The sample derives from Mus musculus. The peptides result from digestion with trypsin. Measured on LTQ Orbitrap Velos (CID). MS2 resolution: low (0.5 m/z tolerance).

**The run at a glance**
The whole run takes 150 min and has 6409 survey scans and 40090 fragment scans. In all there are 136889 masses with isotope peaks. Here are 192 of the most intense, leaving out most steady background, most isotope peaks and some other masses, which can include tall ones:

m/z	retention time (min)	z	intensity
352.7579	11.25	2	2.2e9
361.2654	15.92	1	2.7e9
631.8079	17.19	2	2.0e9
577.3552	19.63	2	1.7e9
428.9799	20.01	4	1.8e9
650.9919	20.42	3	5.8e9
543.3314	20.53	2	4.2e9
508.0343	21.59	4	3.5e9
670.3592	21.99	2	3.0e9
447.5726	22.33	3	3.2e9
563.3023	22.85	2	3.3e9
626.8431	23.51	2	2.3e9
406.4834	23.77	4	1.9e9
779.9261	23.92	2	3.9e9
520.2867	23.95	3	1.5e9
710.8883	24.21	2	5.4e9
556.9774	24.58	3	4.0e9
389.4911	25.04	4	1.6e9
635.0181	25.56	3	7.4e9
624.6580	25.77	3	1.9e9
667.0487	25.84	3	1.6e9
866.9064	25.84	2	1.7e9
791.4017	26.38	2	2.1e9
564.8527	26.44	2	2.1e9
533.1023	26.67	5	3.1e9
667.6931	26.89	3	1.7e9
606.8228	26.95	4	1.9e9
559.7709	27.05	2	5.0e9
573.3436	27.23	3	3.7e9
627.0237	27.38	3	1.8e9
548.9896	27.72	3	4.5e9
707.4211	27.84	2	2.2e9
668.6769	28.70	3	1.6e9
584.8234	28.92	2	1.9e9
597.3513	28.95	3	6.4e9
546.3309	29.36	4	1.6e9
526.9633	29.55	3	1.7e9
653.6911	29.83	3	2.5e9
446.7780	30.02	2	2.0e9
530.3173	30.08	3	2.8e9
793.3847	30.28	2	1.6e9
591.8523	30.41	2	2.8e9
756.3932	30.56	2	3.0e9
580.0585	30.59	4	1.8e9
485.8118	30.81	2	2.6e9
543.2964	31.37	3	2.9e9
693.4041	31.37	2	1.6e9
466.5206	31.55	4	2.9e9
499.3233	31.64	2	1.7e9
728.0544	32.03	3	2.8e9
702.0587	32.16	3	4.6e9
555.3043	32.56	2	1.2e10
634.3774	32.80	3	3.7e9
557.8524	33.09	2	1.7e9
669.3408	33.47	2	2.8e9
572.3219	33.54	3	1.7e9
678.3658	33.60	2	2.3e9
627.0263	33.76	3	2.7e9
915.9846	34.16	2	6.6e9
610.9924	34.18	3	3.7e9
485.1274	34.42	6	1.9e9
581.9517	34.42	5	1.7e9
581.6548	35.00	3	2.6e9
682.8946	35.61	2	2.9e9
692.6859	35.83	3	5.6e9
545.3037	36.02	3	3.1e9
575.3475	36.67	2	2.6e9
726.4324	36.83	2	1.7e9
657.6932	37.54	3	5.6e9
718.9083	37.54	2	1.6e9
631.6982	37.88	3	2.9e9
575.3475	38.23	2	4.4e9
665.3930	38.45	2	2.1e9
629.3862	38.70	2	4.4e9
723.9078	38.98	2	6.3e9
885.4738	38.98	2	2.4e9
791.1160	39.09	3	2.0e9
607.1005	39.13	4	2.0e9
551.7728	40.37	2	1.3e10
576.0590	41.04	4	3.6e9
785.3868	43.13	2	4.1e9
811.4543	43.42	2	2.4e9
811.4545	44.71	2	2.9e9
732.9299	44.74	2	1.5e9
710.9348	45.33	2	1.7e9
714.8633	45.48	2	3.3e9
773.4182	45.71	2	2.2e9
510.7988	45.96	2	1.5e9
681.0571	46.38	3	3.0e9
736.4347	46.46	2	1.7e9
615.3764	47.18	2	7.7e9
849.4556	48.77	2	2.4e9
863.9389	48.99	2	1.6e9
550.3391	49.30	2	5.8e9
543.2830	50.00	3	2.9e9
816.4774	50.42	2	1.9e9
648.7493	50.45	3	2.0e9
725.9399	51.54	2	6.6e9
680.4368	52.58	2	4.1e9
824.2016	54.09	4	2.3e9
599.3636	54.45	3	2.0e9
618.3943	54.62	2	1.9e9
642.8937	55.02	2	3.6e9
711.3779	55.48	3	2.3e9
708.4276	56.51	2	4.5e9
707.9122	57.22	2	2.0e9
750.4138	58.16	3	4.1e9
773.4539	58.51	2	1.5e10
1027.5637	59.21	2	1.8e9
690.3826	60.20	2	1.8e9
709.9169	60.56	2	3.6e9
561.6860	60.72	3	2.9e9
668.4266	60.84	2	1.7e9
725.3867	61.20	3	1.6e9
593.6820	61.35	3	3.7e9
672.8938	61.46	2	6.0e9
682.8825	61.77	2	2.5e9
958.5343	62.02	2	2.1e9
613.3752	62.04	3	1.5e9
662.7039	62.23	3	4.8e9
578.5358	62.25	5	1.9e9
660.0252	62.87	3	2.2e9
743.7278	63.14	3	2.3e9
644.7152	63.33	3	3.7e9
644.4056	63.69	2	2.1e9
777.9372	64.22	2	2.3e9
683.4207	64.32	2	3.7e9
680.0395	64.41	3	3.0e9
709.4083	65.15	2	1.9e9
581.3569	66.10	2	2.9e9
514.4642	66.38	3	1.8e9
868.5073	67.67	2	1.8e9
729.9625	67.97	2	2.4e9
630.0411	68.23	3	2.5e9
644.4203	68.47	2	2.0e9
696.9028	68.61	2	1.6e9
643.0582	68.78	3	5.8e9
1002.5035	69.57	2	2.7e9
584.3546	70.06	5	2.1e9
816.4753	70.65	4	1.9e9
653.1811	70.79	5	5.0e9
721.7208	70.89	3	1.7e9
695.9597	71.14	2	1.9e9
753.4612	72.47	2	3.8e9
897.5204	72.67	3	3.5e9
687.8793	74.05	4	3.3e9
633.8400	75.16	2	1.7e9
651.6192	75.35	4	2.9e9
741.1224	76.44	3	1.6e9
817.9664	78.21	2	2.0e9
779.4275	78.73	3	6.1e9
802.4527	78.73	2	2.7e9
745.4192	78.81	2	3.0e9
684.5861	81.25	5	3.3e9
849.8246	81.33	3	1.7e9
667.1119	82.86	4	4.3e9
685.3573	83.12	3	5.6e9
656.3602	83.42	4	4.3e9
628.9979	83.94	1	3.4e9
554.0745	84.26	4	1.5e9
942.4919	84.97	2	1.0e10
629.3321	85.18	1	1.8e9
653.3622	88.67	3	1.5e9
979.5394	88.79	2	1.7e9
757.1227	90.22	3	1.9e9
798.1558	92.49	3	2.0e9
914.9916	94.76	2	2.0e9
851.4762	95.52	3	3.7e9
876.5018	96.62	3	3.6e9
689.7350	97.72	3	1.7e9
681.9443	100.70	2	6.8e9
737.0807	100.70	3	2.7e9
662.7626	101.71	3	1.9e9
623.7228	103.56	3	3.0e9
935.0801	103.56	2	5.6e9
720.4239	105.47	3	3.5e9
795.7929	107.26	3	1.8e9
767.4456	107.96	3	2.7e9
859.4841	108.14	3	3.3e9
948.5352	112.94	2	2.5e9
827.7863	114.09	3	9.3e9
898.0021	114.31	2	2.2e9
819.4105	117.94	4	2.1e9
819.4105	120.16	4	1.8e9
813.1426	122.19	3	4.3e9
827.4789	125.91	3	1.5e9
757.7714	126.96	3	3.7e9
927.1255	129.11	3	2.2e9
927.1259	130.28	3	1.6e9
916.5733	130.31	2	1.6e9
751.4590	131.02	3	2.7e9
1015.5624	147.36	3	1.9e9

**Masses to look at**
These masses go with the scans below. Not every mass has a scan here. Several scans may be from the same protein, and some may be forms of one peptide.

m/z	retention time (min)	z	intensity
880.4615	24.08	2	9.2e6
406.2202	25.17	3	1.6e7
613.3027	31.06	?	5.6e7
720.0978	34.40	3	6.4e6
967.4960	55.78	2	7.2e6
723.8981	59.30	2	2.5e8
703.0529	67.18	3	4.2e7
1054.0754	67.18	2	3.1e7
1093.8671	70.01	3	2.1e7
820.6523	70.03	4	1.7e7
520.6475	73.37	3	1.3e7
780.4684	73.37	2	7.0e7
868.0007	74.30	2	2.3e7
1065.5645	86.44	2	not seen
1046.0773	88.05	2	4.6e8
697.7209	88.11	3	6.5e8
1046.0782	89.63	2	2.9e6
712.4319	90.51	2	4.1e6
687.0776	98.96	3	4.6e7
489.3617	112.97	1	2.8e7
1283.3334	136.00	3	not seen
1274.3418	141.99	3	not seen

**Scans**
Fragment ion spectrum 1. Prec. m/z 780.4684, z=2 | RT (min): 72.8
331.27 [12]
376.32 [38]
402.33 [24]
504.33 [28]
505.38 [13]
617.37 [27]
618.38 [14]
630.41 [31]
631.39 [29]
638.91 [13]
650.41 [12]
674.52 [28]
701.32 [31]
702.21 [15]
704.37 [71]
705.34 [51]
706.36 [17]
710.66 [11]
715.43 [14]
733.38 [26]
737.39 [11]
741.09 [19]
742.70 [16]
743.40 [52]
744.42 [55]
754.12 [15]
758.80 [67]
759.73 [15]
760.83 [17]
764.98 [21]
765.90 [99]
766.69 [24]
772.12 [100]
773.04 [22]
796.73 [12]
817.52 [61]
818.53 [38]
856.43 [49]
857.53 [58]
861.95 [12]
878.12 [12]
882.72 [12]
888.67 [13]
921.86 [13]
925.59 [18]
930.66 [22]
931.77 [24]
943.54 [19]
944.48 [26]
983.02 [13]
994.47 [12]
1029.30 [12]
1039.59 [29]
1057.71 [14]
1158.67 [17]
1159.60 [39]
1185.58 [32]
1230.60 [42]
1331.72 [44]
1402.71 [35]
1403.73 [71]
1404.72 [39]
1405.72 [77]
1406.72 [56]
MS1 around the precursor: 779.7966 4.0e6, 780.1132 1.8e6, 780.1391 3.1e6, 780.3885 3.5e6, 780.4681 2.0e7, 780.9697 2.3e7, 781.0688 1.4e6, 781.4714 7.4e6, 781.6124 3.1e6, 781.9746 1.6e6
Peak identities: y4 704.37; y5 817.52; b4 743.40; b5 856.43; y5 13C 818.53; y1 376.32; b3 630.41; y2 504.33; y3 617.37; b2 402.33; y6 930.66; b6 943.54; b6-H2O 925.59; y7 1158.67; y3 13C 618.38; a4 715.43; y2 13C 505.38; b1 331.27
Best hit: [+229.1629]-TAC[+125.0477]ILSLQK[+229.1629] (confident)
Source protein: Golgb1 protein (Golgb1, B2RWW2)

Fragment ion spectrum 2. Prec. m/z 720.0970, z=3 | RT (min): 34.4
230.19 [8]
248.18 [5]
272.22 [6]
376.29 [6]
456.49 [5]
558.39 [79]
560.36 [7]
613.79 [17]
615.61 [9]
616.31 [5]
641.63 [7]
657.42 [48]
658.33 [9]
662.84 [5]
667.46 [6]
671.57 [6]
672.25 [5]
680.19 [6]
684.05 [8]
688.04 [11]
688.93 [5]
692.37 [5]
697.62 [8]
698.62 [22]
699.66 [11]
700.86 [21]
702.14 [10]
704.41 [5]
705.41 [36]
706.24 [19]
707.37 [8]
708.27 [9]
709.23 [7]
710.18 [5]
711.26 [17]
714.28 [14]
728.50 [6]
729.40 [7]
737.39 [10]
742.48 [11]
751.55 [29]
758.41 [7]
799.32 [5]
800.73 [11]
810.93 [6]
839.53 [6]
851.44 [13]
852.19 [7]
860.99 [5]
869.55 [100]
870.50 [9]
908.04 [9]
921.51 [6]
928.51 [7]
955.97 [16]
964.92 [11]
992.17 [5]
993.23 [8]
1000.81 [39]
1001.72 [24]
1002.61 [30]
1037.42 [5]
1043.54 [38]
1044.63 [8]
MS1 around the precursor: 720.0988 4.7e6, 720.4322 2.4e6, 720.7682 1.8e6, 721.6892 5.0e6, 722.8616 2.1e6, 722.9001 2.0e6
Peak identities: b3 558.39; y4 657.42; b8 1043.54; b10^2 751.55; b9^2 700.86; precursor-H2O^3 714.28; y12^2 851.44; b10-H2O^2 742.48; y4 13C 658.33; b4 or y7^2 615.61; y13^2 908.04; b8 13C 1044.63; b7 928.51; y5 758.41; y3 560.36; b5 728.50; y1 376.29
Best hit: [+229.1629]-NLTGLAEDK[+229.1629]TPPSK[+229.1629] (confident)
Source protein: E3 ubiquitin-protein ligase makorin-2 (Mkrn2, Q9ERV1)

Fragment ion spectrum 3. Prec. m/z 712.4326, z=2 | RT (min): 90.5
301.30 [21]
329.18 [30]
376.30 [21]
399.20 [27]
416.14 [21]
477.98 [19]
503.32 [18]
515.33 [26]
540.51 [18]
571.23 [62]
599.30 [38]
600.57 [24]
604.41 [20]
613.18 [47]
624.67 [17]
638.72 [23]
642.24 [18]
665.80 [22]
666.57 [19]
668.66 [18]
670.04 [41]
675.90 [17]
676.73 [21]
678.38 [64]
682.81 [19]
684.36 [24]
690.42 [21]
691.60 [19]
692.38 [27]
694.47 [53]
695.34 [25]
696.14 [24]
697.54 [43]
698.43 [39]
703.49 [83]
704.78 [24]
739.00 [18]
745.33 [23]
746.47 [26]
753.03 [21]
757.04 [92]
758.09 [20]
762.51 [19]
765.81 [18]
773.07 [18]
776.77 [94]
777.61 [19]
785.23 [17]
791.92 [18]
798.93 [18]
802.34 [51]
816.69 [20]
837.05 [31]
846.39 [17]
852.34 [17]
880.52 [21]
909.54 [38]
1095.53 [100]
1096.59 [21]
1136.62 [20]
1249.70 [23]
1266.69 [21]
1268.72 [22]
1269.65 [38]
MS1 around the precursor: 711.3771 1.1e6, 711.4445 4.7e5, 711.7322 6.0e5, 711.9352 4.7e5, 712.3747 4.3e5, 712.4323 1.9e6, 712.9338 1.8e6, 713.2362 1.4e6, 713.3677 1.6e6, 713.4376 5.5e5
Peak identities: y9 1095.53; precursor-H2O^2 703.49; b4 678.38; y7 909.54; b1 329.18; y6 746.47; b3 515.33; b9 1249.70; b2 416.14; a1 301.30; y9 13C 1096.59; b8 1136.62
Best hit: [+229.1629]-VSVYPFTLIR (confident)
Source protein: Solute carrier family 25 member 44 (Slc25a44, Q8BGF9)

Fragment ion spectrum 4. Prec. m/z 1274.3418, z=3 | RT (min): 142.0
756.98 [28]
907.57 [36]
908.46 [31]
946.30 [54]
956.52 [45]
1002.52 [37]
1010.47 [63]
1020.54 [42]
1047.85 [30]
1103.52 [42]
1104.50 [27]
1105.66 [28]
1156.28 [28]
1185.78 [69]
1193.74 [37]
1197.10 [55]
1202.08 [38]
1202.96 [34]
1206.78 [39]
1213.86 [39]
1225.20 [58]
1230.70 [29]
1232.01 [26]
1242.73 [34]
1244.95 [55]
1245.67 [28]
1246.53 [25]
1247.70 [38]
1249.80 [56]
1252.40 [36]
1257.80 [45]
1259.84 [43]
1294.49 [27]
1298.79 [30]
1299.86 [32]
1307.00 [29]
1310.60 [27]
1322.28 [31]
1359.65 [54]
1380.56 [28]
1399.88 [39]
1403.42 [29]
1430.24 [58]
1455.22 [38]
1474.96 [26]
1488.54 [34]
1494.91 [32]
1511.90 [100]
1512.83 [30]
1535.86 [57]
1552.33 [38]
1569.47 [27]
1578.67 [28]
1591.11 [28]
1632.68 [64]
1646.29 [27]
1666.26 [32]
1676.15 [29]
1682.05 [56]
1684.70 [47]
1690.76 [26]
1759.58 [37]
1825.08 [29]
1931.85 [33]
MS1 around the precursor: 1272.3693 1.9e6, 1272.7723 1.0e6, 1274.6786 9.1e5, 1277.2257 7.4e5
Peak identities: b12 1511.90; b21-H2O^2 1185.78; y18^2 946.30; y26^2 1359.65; b7 956.52; b8 1103.52; y9 1020.54; y11 1247.70; y8 907.57; b22-H2O^2 1242.73; b12 13C 1512.83; y11-NH3 1230.70; y25^2 1310.60; b29^2 1646.29; b8 13C 1104.50
Best hit: [+229.1629]-QLSPTEAFPVLVGDMDNSGSLNAQVIHQLSPGLR with an M+1 precursor (likely)
Source protein: Mitochondrial import receptor subunit TOM40 homolog (Tomm40, Q9QYA2), if the peptide is right

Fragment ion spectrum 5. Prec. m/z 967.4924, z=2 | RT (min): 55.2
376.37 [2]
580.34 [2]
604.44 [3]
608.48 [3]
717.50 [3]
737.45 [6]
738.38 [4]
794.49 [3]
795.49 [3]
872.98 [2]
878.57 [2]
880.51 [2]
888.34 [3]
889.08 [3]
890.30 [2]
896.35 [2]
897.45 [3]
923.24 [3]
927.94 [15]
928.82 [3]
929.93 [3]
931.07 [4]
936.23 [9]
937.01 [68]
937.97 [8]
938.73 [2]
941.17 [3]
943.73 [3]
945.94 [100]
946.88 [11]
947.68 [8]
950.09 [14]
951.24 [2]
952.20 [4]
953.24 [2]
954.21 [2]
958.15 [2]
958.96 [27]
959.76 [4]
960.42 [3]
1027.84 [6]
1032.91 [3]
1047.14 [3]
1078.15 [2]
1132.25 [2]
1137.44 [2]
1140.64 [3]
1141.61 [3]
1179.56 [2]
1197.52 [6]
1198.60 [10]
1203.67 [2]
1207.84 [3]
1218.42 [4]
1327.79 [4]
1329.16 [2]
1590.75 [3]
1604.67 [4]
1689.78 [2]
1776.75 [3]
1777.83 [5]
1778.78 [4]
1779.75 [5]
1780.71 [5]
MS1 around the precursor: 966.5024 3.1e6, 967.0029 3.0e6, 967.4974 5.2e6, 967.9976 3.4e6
Peak identities: b4 737.45; y7 1197.52; y6 1140.64; b5 794.49; y3 717.50; y2 604.44; b3 608.48; y6 13C 1141.61; a3 580.34; y1 376.37; y4 880.51
Best hit: [+229.1629]-TNYEGPYYIC[+125.0477]K[+229.1629] (probable)
Source protein: C3H1-type domain-containing protein (Zc3h7a, Q3UBH9)

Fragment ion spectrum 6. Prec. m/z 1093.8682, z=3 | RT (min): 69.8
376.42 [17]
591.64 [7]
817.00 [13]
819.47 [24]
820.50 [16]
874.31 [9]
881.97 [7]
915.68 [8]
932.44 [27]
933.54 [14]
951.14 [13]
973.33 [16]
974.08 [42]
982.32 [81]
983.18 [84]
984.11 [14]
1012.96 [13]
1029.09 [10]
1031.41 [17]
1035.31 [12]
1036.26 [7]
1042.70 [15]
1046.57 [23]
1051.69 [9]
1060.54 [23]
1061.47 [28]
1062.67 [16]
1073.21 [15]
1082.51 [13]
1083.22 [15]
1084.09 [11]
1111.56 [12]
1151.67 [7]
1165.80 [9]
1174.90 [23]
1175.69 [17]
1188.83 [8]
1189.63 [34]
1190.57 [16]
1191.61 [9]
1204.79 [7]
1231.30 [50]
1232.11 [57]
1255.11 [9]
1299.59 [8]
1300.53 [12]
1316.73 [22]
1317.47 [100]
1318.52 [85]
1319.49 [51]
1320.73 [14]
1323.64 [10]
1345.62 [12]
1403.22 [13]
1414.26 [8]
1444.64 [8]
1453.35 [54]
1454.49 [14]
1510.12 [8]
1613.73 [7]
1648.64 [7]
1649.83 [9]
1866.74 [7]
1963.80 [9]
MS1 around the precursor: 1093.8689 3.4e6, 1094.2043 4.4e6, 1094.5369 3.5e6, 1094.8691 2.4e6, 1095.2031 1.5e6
Peak identities: b10 1317.47; b10 13C 1318.52; y14^2 982.32; b20^2 1231.30; b9 1189.63; y5 932.44; y4 819.47; y6 or b8 1060.54; b19^2 or y17^2 1174.90; y8 1316.73; y1 376.42; b9 13C 1190.57; y4 13C 820.50; y6-H2O or b8-H2O 1042.70; b10-NH3 1300.53; b13 13C 1649.83; b6 874.31; b16 1963.80; b19-H2O^2 1165.80; y7 1188.83; y3 591.64; b13 1648.64; y11-H2O 1613.73
Best hit: [+229.1629]-SEPETTGEEQPSFSEVQQQLC[+125.0477]NTK[+229.1629] (confident)
Source protein: Golgb1 protein (Golgb1, B2RWW2)

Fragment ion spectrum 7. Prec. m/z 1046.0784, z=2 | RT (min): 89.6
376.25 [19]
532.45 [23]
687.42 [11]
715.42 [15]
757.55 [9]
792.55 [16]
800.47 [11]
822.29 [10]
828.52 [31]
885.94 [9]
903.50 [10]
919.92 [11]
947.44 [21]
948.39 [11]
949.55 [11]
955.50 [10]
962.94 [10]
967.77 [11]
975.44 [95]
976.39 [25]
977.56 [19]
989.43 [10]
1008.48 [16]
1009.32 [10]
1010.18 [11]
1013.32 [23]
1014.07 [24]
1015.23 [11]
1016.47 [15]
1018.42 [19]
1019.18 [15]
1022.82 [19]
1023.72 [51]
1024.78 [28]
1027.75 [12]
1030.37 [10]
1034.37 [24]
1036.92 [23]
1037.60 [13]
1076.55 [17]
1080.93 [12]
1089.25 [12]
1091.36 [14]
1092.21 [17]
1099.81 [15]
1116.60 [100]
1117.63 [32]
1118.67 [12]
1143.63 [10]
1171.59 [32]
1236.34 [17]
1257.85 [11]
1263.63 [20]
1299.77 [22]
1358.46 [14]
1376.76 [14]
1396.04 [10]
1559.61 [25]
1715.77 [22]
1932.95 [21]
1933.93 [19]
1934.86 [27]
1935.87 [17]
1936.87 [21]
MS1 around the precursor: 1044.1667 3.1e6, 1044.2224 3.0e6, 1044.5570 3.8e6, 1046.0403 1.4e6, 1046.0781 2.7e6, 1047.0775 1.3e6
Peak identities: y8 1116.60; b5 975.44; y8 13C 1117.63; b7 1171.59; b4 828.52; b5 13C 976.39; b10 1559.61; y3 532.45; precursor-H2O^2 1036.92; b8 1299.77; b12 1715.77; a5 947.44; y9 1263.63; y1 376.25; y5 792.55; b3 715.42; y10 1376.76; a3 687.42; a7 1143.63
Best hit: C[+125.0477]K[+229.1629]ELFPVQMEGVK[+229.1629] (confident)
Source protein: Mitochondrial import receptor subunit TOM40 homolog (Tomm40, Q9QYA2)

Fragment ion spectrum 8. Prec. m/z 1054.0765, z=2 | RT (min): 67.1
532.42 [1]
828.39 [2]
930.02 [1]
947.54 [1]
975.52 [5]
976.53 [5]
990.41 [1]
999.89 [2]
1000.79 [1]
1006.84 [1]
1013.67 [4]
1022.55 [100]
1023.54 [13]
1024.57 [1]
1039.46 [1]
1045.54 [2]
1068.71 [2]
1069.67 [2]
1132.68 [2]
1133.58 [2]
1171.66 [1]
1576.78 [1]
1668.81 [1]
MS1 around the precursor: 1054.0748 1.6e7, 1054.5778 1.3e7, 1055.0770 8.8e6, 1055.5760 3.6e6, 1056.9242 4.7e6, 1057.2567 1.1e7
Relative to scan 7, this peptide measures about 16.00 Da heavier. Shared peaks include that scan's b5, b7 and y3. Shifted by that mass: scan 7's y8 to 1132.68.
Peak identities: b5 975.52; y8 1132.68; y3 532.42; b7 1171.66
Best hit: C[+125.0477]K[+229.1629]ELFPVQM[+15.9949]EGVK[+229.1629] (probable)
Source protein: Mitochondrial import receptor subunit TOM40 homolog (Tomm40, Q9QYA2)

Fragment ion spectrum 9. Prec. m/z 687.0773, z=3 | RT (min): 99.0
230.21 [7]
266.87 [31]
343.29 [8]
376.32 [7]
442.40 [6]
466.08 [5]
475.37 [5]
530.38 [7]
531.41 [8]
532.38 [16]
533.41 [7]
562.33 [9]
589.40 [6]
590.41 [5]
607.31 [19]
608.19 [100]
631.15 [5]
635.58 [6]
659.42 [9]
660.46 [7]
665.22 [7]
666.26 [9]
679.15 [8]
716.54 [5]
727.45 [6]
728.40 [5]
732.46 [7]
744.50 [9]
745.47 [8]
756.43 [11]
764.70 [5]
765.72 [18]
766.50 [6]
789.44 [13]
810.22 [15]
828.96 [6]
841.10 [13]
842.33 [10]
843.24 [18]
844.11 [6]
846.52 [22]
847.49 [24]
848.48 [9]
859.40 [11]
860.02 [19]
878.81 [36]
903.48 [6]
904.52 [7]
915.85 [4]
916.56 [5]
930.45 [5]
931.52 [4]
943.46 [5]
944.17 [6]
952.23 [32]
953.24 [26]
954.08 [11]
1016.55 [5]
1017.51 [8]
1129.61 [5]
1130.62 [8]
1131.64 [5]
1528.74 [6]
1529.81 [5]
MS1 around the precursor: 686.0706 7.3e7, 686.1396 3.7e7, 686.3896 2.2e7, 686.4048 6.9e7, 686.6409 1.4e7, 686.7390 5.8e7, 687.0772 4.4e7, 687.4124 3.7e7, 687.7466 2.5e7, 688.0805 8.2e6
Peak identities: y2^2 266.87; b6 846.52; y8^2 607.31; y2 532.38; y13^2 859.40; y4 744.50; b1 343.29; y2 13C 533.41; y9^2 665.22; b7 903.48; b3 589.40; b2 442.40; b8 1016.55; y5 930.45; b12^2 764.70; b9 1129.61
Best hit: [+229.1629]-IVFAADGLLWPDK[+229.1629]R (confident)
Source protein: Procollagen-lysine,2-oxoglutarate 5-dioxygenase 2 (Plod2, Q9R0B9)

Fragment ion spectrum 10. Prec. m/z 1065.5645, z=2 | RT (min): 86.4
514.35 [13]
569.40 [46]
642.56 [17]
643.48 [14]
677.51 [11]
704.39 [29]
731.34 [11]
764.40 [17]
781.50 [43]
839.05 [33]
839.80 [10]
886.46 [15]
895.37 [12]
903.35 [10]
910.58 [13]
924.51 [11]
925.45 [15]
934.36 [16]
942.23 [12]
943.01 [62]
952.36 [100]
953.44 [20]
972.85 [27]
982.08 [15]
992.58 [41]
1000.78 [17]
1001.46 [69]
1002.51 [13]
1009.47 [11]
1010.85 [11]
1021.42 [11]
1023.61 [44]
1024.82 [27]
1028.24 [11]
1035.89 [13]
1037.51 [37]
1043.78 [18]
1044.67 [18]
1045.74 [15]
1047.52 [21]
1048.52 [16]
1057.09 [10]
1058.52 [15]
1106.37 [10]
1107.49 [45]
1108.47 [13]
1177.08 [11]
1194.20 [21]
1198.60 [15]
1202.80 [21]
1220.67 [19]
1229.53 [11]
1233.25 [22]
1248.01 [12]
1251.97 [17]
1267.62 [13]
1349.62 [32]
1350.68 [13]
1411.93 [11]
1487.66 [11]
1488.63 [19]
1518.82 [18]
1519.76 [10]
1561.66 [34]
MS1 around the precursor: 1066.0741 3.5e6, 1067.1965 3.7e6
Peak identities: y5 569.40; b8 1107.49; y9 1023.61; y7 781.50; b7 992.58; b12 1561.66; b10 1349.62; b9 1220.67; b5 764.40; b8 13C 1108.47; y8 910.58; b3 514.35; y11 1267.62; b10 13C 1350.68; b4 677.51
Best hit: [+229.1629]-AVNYSVEDIEPDLLAPR (probable)
Source protein: C3H1-type domain-containing protein (Zc3h7a, Q3UBH9)

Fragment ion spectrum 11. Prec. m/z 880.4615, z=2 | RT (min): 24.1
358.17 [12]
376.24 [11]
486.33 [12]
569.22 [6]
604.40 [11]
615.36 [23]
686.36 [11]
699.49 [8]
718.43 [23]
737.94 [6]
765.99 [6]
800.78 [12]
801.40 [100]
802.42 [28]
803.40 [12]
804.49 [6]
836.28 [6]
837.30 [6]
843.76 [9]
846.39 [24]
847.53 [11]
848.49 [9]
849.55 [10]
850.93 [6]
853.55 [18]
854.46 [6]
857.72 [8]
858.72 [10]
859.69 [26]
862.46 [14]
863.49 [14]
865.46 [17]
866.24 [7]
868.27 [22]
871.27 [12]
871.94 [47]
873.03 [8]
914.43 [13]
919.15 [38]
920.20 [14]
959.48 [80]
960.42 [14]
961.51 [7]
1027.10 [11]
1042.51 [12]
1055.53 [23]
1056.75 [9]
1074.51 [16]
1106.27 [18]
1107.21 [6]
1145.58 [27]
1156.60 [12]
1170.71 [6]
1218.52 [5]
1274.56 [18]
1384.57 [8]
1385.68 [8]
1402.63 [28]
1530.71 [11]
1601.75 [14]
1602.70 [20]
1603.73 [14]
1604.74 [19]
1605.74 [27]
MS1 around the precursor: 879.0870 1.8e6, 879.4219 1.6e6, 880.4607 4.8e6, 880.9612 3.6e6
Peak identities: b5 801.40; y5 959.48; b5 13C 802.42; y9 1402.63; y7 1145.58; y4 846.39; b3 615.36; y3 718.43; y8 1274.56; y6 1074.51; y5 13C 960.42; b6 914.43; b7 1042.51; b2 486.33; b1 358.17; precursor-H2O^2 871.27; b8 1156.60; y4 13C 847.53; y2 604.40; b4 686.36; y1 376.24; b9 1384.57
Best hit: [+229.1629]-QQEADIQNC[+125.0477]K[+229.1629] (confident)
Source protein: Golgb1 protein (Golgb1, B2RWW2)

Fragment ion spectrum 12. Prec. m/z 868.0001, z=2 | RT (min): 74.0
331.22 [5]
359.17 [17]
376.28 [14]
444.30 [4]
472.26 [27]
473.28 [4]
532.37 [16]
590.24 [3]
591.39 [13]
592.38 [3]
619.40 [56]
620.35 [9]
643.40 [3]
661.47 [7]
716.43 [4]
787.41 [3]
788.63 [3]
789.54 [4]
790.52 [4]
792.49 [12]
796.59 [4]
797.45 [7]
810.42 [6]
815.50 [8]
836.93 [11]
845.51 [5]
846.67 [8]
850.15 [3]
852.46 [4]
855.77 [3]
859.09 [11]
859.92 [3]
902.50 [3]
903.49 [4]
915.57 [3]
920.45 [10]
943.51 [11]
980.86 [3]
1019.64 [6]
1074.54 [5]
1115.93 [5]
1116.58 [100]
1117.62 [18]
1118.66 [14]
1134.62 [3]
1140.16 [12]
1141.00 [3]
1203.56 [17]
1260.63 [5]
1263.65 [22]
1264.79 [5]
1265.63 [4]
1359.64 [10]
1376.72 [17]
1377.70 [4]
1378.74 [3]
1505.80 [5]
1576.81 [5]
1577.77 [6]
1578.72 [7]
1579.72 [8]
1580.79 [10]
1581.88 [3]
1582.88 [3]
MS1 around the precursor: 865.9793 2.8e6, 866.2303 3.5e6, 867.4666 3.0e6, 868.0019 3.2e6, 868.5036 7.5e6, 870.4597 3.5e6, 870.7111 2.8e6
Against scan 7, the neutral mass is about 356.16 Da lighter. Recurring here: scan 7's y1, y3, y5, y8, y9 and y10. Moved by the same mass: scan 7's b3 to 359.17 (b1 here), b4 to 472.26 (b2 here), b5 to 619.40 (b3 here), b7 to 815.50 (b5 here), b8 to 943.51 (b6 here).
Peak identities: y8 1116.58; b3 619.40; b2 472.26; y9 1263.65; y8 13C 1117.62; b1 359.17; b8 1203.56; y10 1376.72; y3 532.37; y1 376.28; a3 591.39; y5 792.49; precursor-H2O^2 859.09; b6 943.51; b10 1359.64; y6 920.45; b3 13C 620.35; b5 815.50; y4 661.47; b5-H2O 797.45; y7 1019.64; b7 1074.54; a1 331.22; b9 1260.63; y9 13C 1264.79; a2 444.30; b2 13C 473.28; y6-NH3 903.49; y10 13C 1377.70; b4 716.43; a6 915.57; y6-H2O 902.50; y4-H2O 643.40
Best hit: [+229.1629]-ELFPVQMEGVK[+229.1629] (confident)
Source protein: Mitochondrial import receptor subunit TOM40 homolog (Tomm40, Q9QYA2)

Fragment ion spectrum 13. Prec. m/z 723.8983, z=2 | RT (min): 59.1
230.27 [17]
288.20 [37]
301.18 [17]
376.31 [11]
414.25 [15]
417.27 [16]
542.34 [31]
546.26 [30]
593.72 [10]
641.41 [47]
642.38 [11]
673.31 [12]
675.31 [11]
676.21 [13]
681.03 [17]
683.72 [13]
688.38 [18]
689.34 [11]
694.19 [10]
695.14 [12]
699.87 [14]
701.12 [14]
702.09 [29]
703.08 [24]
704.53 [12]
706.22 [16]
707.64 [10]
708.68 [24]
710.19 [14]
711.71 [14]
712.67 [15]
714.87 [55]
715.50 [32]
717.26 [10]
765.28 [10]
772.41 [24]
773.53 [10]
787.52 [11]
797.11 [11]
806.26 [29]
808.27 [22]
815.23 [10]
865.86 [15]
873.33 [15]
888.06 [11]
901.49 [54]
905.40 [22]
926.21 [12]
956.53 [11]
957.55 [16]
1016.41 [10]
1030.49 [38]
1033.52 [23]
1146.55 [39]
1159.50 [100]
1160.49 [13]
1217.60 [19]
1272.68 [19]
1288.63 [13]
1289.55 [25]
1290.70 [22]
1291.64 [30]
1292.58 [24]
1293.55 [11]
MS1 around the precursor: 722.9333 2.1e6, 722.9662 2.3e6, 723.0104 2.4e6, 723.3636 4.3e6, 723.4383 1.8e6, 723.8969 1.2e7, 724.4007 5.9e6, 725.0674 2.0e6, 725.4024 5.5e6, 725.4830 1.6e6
Peak identities: b8 1159.50; precursor-H2O^2 714.87; b6 901.49; b4 641.41; y9 1146.55; b7 1030.49; y2 288.20; b3 542.34; y4 546.26; y6 806.26; b5 772.41; y8 1033.52; y7 905.40; b9 1272.68; b1 301.18; y3 417.27; b2 414.25; b8 13C 1160.49; y5 675.31; b4 13C 642.38; b5 13C 773.53; y8-NH3 1016.41
Best hit: [+229.1629]-ALQVMEEELR (confident)
Source protein: Golgb1 protein (Golgb1, B2RWW2)

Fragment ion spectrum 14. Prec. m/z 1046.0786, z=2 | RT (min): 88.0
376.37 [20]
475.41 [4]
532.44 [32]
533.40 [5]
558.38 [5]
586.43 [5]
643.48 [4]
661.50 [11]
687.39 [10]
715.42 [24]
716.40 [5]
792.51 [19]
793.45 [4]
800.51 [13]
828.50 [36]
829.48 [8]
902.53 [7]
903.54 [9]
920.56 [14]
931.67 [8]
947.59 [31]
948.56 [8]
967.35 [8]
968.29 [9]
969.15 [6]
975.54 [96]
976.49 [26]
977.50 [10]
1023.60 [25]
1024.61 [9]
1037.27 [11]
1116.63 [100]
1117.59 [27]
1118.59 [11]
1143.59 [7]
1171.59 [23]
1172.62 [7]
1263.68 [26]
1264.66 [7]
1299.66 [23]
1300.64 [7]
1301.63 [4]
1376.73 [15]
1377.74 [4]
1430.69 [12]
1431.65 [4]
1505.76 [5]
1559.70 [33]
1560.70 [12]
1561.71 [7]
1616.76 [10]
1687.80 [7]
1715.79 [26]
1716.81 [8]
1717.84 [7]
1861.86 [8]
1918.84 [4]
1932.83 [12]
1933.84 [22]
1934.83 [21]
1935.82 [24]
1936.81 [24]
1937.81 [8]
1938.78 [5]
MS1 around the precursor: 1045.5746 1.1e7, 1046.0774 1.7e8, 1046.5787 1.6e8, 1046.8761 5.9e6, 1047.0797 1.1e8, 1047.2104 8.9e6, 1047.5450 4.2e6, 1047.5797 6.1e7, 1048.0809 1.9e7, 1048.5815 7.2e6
Same precursor as scan 7, but 2 min earlier. The peaks in common include scan 7's b10, b12, y1, y3, y5, y8, y9 and y10.
Peak identities: y8 1116.63; b5 975.54; b4 828.50; b10 1559.70; y3 532.44; a5 947.59; y8 13C 1117.59; b12 1715.79; y9 1263.68; b5 13C 976.49; b3 715.42; b8 1299.66; b7 1171.59; y1 376.37; y5 792.51; y10 1376.73; y6 920.56; a4 800.51; b9 1430.69; b10 13C 1560.70; precursor-H2O^2 1037.27; y4 661.50; a3 687.39; b11 1616.76; y6-NH3 903.54; b12 13C 1716.81; b4 13C 829.48; b7 13C 1172.62; b8 13C 1300.64; y9 13C 1264.66; a7 1143.59; a12 1687.80; y6-H2O 902.53; y3 13C 533.40; a2 558.38; y11 1505.76; b3 13C 716.40; b2 586.43; y2 475.41; y10 13C 1377.74; y5 13C 793.45; y4-H2O 643.48; b9 13C 1431.65
Best hit: C[+125.0477]K[+229.1629]ELFPVQMEGVK[+229.1629] (confident)
Source protein: Mitochondrial import receptor subunit TOM40 homolog (Tomm40, Q9QYA2)

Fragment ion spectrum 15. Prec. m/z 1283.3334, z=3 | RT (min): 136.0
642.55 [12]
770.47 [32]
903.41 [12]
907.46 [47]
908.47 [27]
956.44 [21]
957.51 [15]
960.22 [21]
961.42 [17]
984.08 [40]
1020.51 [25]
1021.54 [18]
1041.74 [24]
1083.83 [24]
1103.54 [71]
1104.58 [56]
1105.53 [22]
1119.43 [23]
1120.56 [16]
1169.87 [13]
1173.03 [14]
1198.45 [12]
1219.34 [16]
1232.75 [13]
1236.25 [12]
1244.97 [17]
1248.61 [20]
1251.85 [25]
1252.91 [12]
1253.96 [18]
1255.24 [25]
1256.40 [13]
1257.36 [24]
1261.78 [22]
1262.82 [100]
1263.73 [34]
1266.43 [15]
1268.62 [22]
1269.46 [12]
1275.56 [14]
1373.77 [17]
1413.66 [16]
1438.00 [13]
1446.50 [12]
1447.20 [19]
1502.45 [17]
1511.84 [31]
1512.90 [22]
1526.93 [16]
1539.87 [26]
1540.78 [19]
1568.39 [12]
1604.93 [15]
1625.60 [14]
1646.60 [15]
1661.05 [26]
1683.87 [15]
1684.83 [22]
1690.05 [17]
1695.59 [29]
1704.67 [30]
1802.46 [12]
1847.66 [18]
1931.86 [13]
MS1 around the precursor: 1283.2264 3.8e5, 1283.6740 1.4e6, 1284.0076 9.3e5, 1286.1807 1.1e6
Peak identities: b8 1103.54; b8 13C 1104.58; y8 907.46; y7 770.47; b12 1511.84; y8 13C 908.47; b27^2 1539.87; y9 1020.51; b12 13C 1512.90; b7 956.44; y18^2 960.22; y27^2 1447.20; y9 13C 1021.54; b7 13C 957.51; b14 1683.87; y24^2 1275.56; y17^2 903.41
Best hit: [+229.1629]-QLSPTEAFPVLVGDMDNS[+27.9949]GSLNAQVIHQLSPGLR (unlikely); alternatively [+229.1629]-QLSPTEAFPVLVGDMDNSGS[+27.9949]LNAQVIHQLSPGLR (unlikely)
The site of the modification is ambiguous.
Source protein: Mitochondrial import receptor subunit TOM40 homolog (Tomm40, Q9QYA2), if the peptide is right

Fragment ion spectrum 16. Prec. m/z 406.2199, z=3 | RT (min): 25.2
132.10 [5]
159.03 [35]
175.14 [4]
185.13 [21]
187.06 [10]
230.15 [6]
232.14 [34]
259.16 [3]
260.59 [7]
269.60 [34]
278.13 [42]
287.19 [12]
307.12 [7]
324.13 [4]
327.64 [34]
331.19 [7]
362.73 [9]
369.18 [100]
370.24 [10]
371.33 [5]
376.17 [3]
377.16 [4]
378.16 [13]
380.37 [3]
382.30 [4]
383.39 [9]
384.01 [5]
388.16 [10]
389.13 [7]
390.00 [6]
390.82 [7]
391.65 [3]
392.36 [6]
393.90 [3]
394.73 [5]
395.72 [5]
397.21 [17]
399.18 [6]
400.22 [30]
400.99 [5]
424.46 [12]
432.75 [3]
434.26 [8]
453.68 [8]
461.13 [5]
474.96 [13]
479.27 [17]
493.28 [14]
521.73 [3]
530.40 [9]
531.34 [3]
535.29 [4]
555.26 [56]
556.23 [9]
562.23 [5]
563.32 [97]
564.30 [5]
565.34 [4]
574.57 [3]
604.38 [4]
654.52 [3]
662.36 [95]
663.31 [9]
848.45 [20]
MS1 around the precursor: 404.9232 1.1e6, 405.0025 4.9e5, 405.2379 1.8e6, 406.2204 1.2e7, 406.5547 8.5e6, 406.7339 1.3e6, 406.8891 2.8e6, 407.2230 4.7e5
Peak identities: y3 369.18; b3 563.32; b4 662.36; y4 555.26; y4^2 278.13; imm W 159.03; y2 232.14; y5^2 327.64; precursor-H2O^3 400.22; y3^2 185.13; b5 848.45; b6^2 493.28; y3 13C 370.24; b4 13C 663.31; y4 13C 556.23; y6-H2O^2 383.39; b2 434.26; y6^2 392.36; b3 13C 564.30; b1 377.16; y1 175.14; a3 535.29; b7^2 521.73
Best hit: [+229.1629]-FGEVWHGR (confident)
Source protein: Activin receptor type-1C (Acvr1c, Q8K348)

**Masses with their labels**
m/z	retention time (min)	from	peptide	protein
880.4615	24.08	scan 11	[+229.1629]-QQEADIQNC[+125.0477]K[+229.1629]	Golgb1
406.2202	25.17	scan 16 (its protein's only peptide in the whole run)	[+229.1629]-FGEVWHGR	Acvr1c (rests on one peptide)
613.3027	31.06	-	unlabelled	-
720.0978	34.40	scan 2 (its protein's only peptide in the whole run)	[+229.1629]-NLTGLAEDK[+229.1629]TPPSK[+229.1629]	Mkrn2 (rests on one peptide)
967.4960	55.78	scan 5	[+229.1629]-TNYEGPYYIC[+125.0477]K[+229.1629]	Zc3h7a
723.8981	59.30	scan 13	[+229.1629]-ALQVMEEELR	Golgb1
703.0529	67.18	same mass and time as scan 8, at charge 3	C[+125.0477]K[+229.1629]ELFPVQM[+15.9949]EGVK[+229.1629]	Tomm40
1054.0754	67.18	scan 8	C[+125.0477]K[+229.1629]ELFPVQM[+15.9949]EGVK[+229.1629]	Tomm40
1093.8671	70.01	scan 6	[+229.1629]-SEPETTGEEQPSFSEVQQQLC[+125.0477]NTK[+229.1629]	Golgb1
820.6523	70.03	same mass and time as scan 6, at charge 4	[+229.1629]-SEPETTGEEQPSFSEVQQQLC[+125.0477]NTK[+229.1629]	Golgb1
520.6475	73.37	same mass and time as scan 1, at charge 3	[+229.1629]-TAC[+125.0477]ILSLQK[+229.1629]	Golgb1
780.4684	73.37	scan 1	[+229.1629]-TAC[+125.0477]ILSLQK[+229.1629]	Golgb1
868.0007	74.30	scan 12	[+229.1629]-ELFPVQMEGVK[+229.1629]	Tomm40
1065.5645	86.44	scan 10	[+229.1629]-AVNYSVEDIEPDLLAPR	Zc3h7a
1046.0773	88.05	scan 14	C[+125.0477]K[+229.1629]ELFPVQMEGVK[+229.1629]	Tomm40
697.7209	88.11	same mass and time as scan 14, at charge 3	C[+125.0477]K[+229.1629]ELFPVQMEGVK[+229.1629]	Tomm40
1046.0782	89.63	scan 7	C[+125.0477]K[+229.1629]ELFPVQMEGVK[+229.1629]	Tomm40
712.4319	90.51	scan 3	[+229.1629]-VSVYPFTLIR	Slc25a44
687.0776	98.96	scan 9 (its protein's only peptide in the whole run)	[+229.1629]-IVFAADGLLWPDK[+229.1629]R	Plod2 (rests on one peptide)
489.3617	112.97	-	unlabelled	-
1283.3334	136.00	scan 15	[+229.1629]-QLSPTEAFPVLVGDMDNS[+27.9949]GSLNAQVIHQLSPGLR (only a guess)	Tomm40, if the peptide is right
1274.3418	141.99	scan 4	[+229.1629]-QLSPTEAFPVLVGDMDNSGSLNAQVIHQLSPGLR with an M+1 precursor (uncertain)	Tomm40, if the peptide is right

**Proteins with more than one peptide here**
- Scans 1, 6, 11 and 13: 4 peptides of Golgb1 protein (Golgb1, B2RWW2). These scans cover residues 386-394, 2332-2341, 2910-2919 and 3103-3126 of its 3238 residues.
- Scans 5 and 10: 2 peptides of C3H1-type domain-containing protein (Zc3h7a, Q3UBH9). These scans cover residues 196-212 and 496-506 of its 970 residues.
- Scans 7, 8, 12 and 14: 2 peptides of Mitochondrial import receptor subunit TOM40 homolog (Tomm40, Q9QYA2). These scans cover residues 90-102 of its 361 residues. Scans 4 and 15 may belong here too.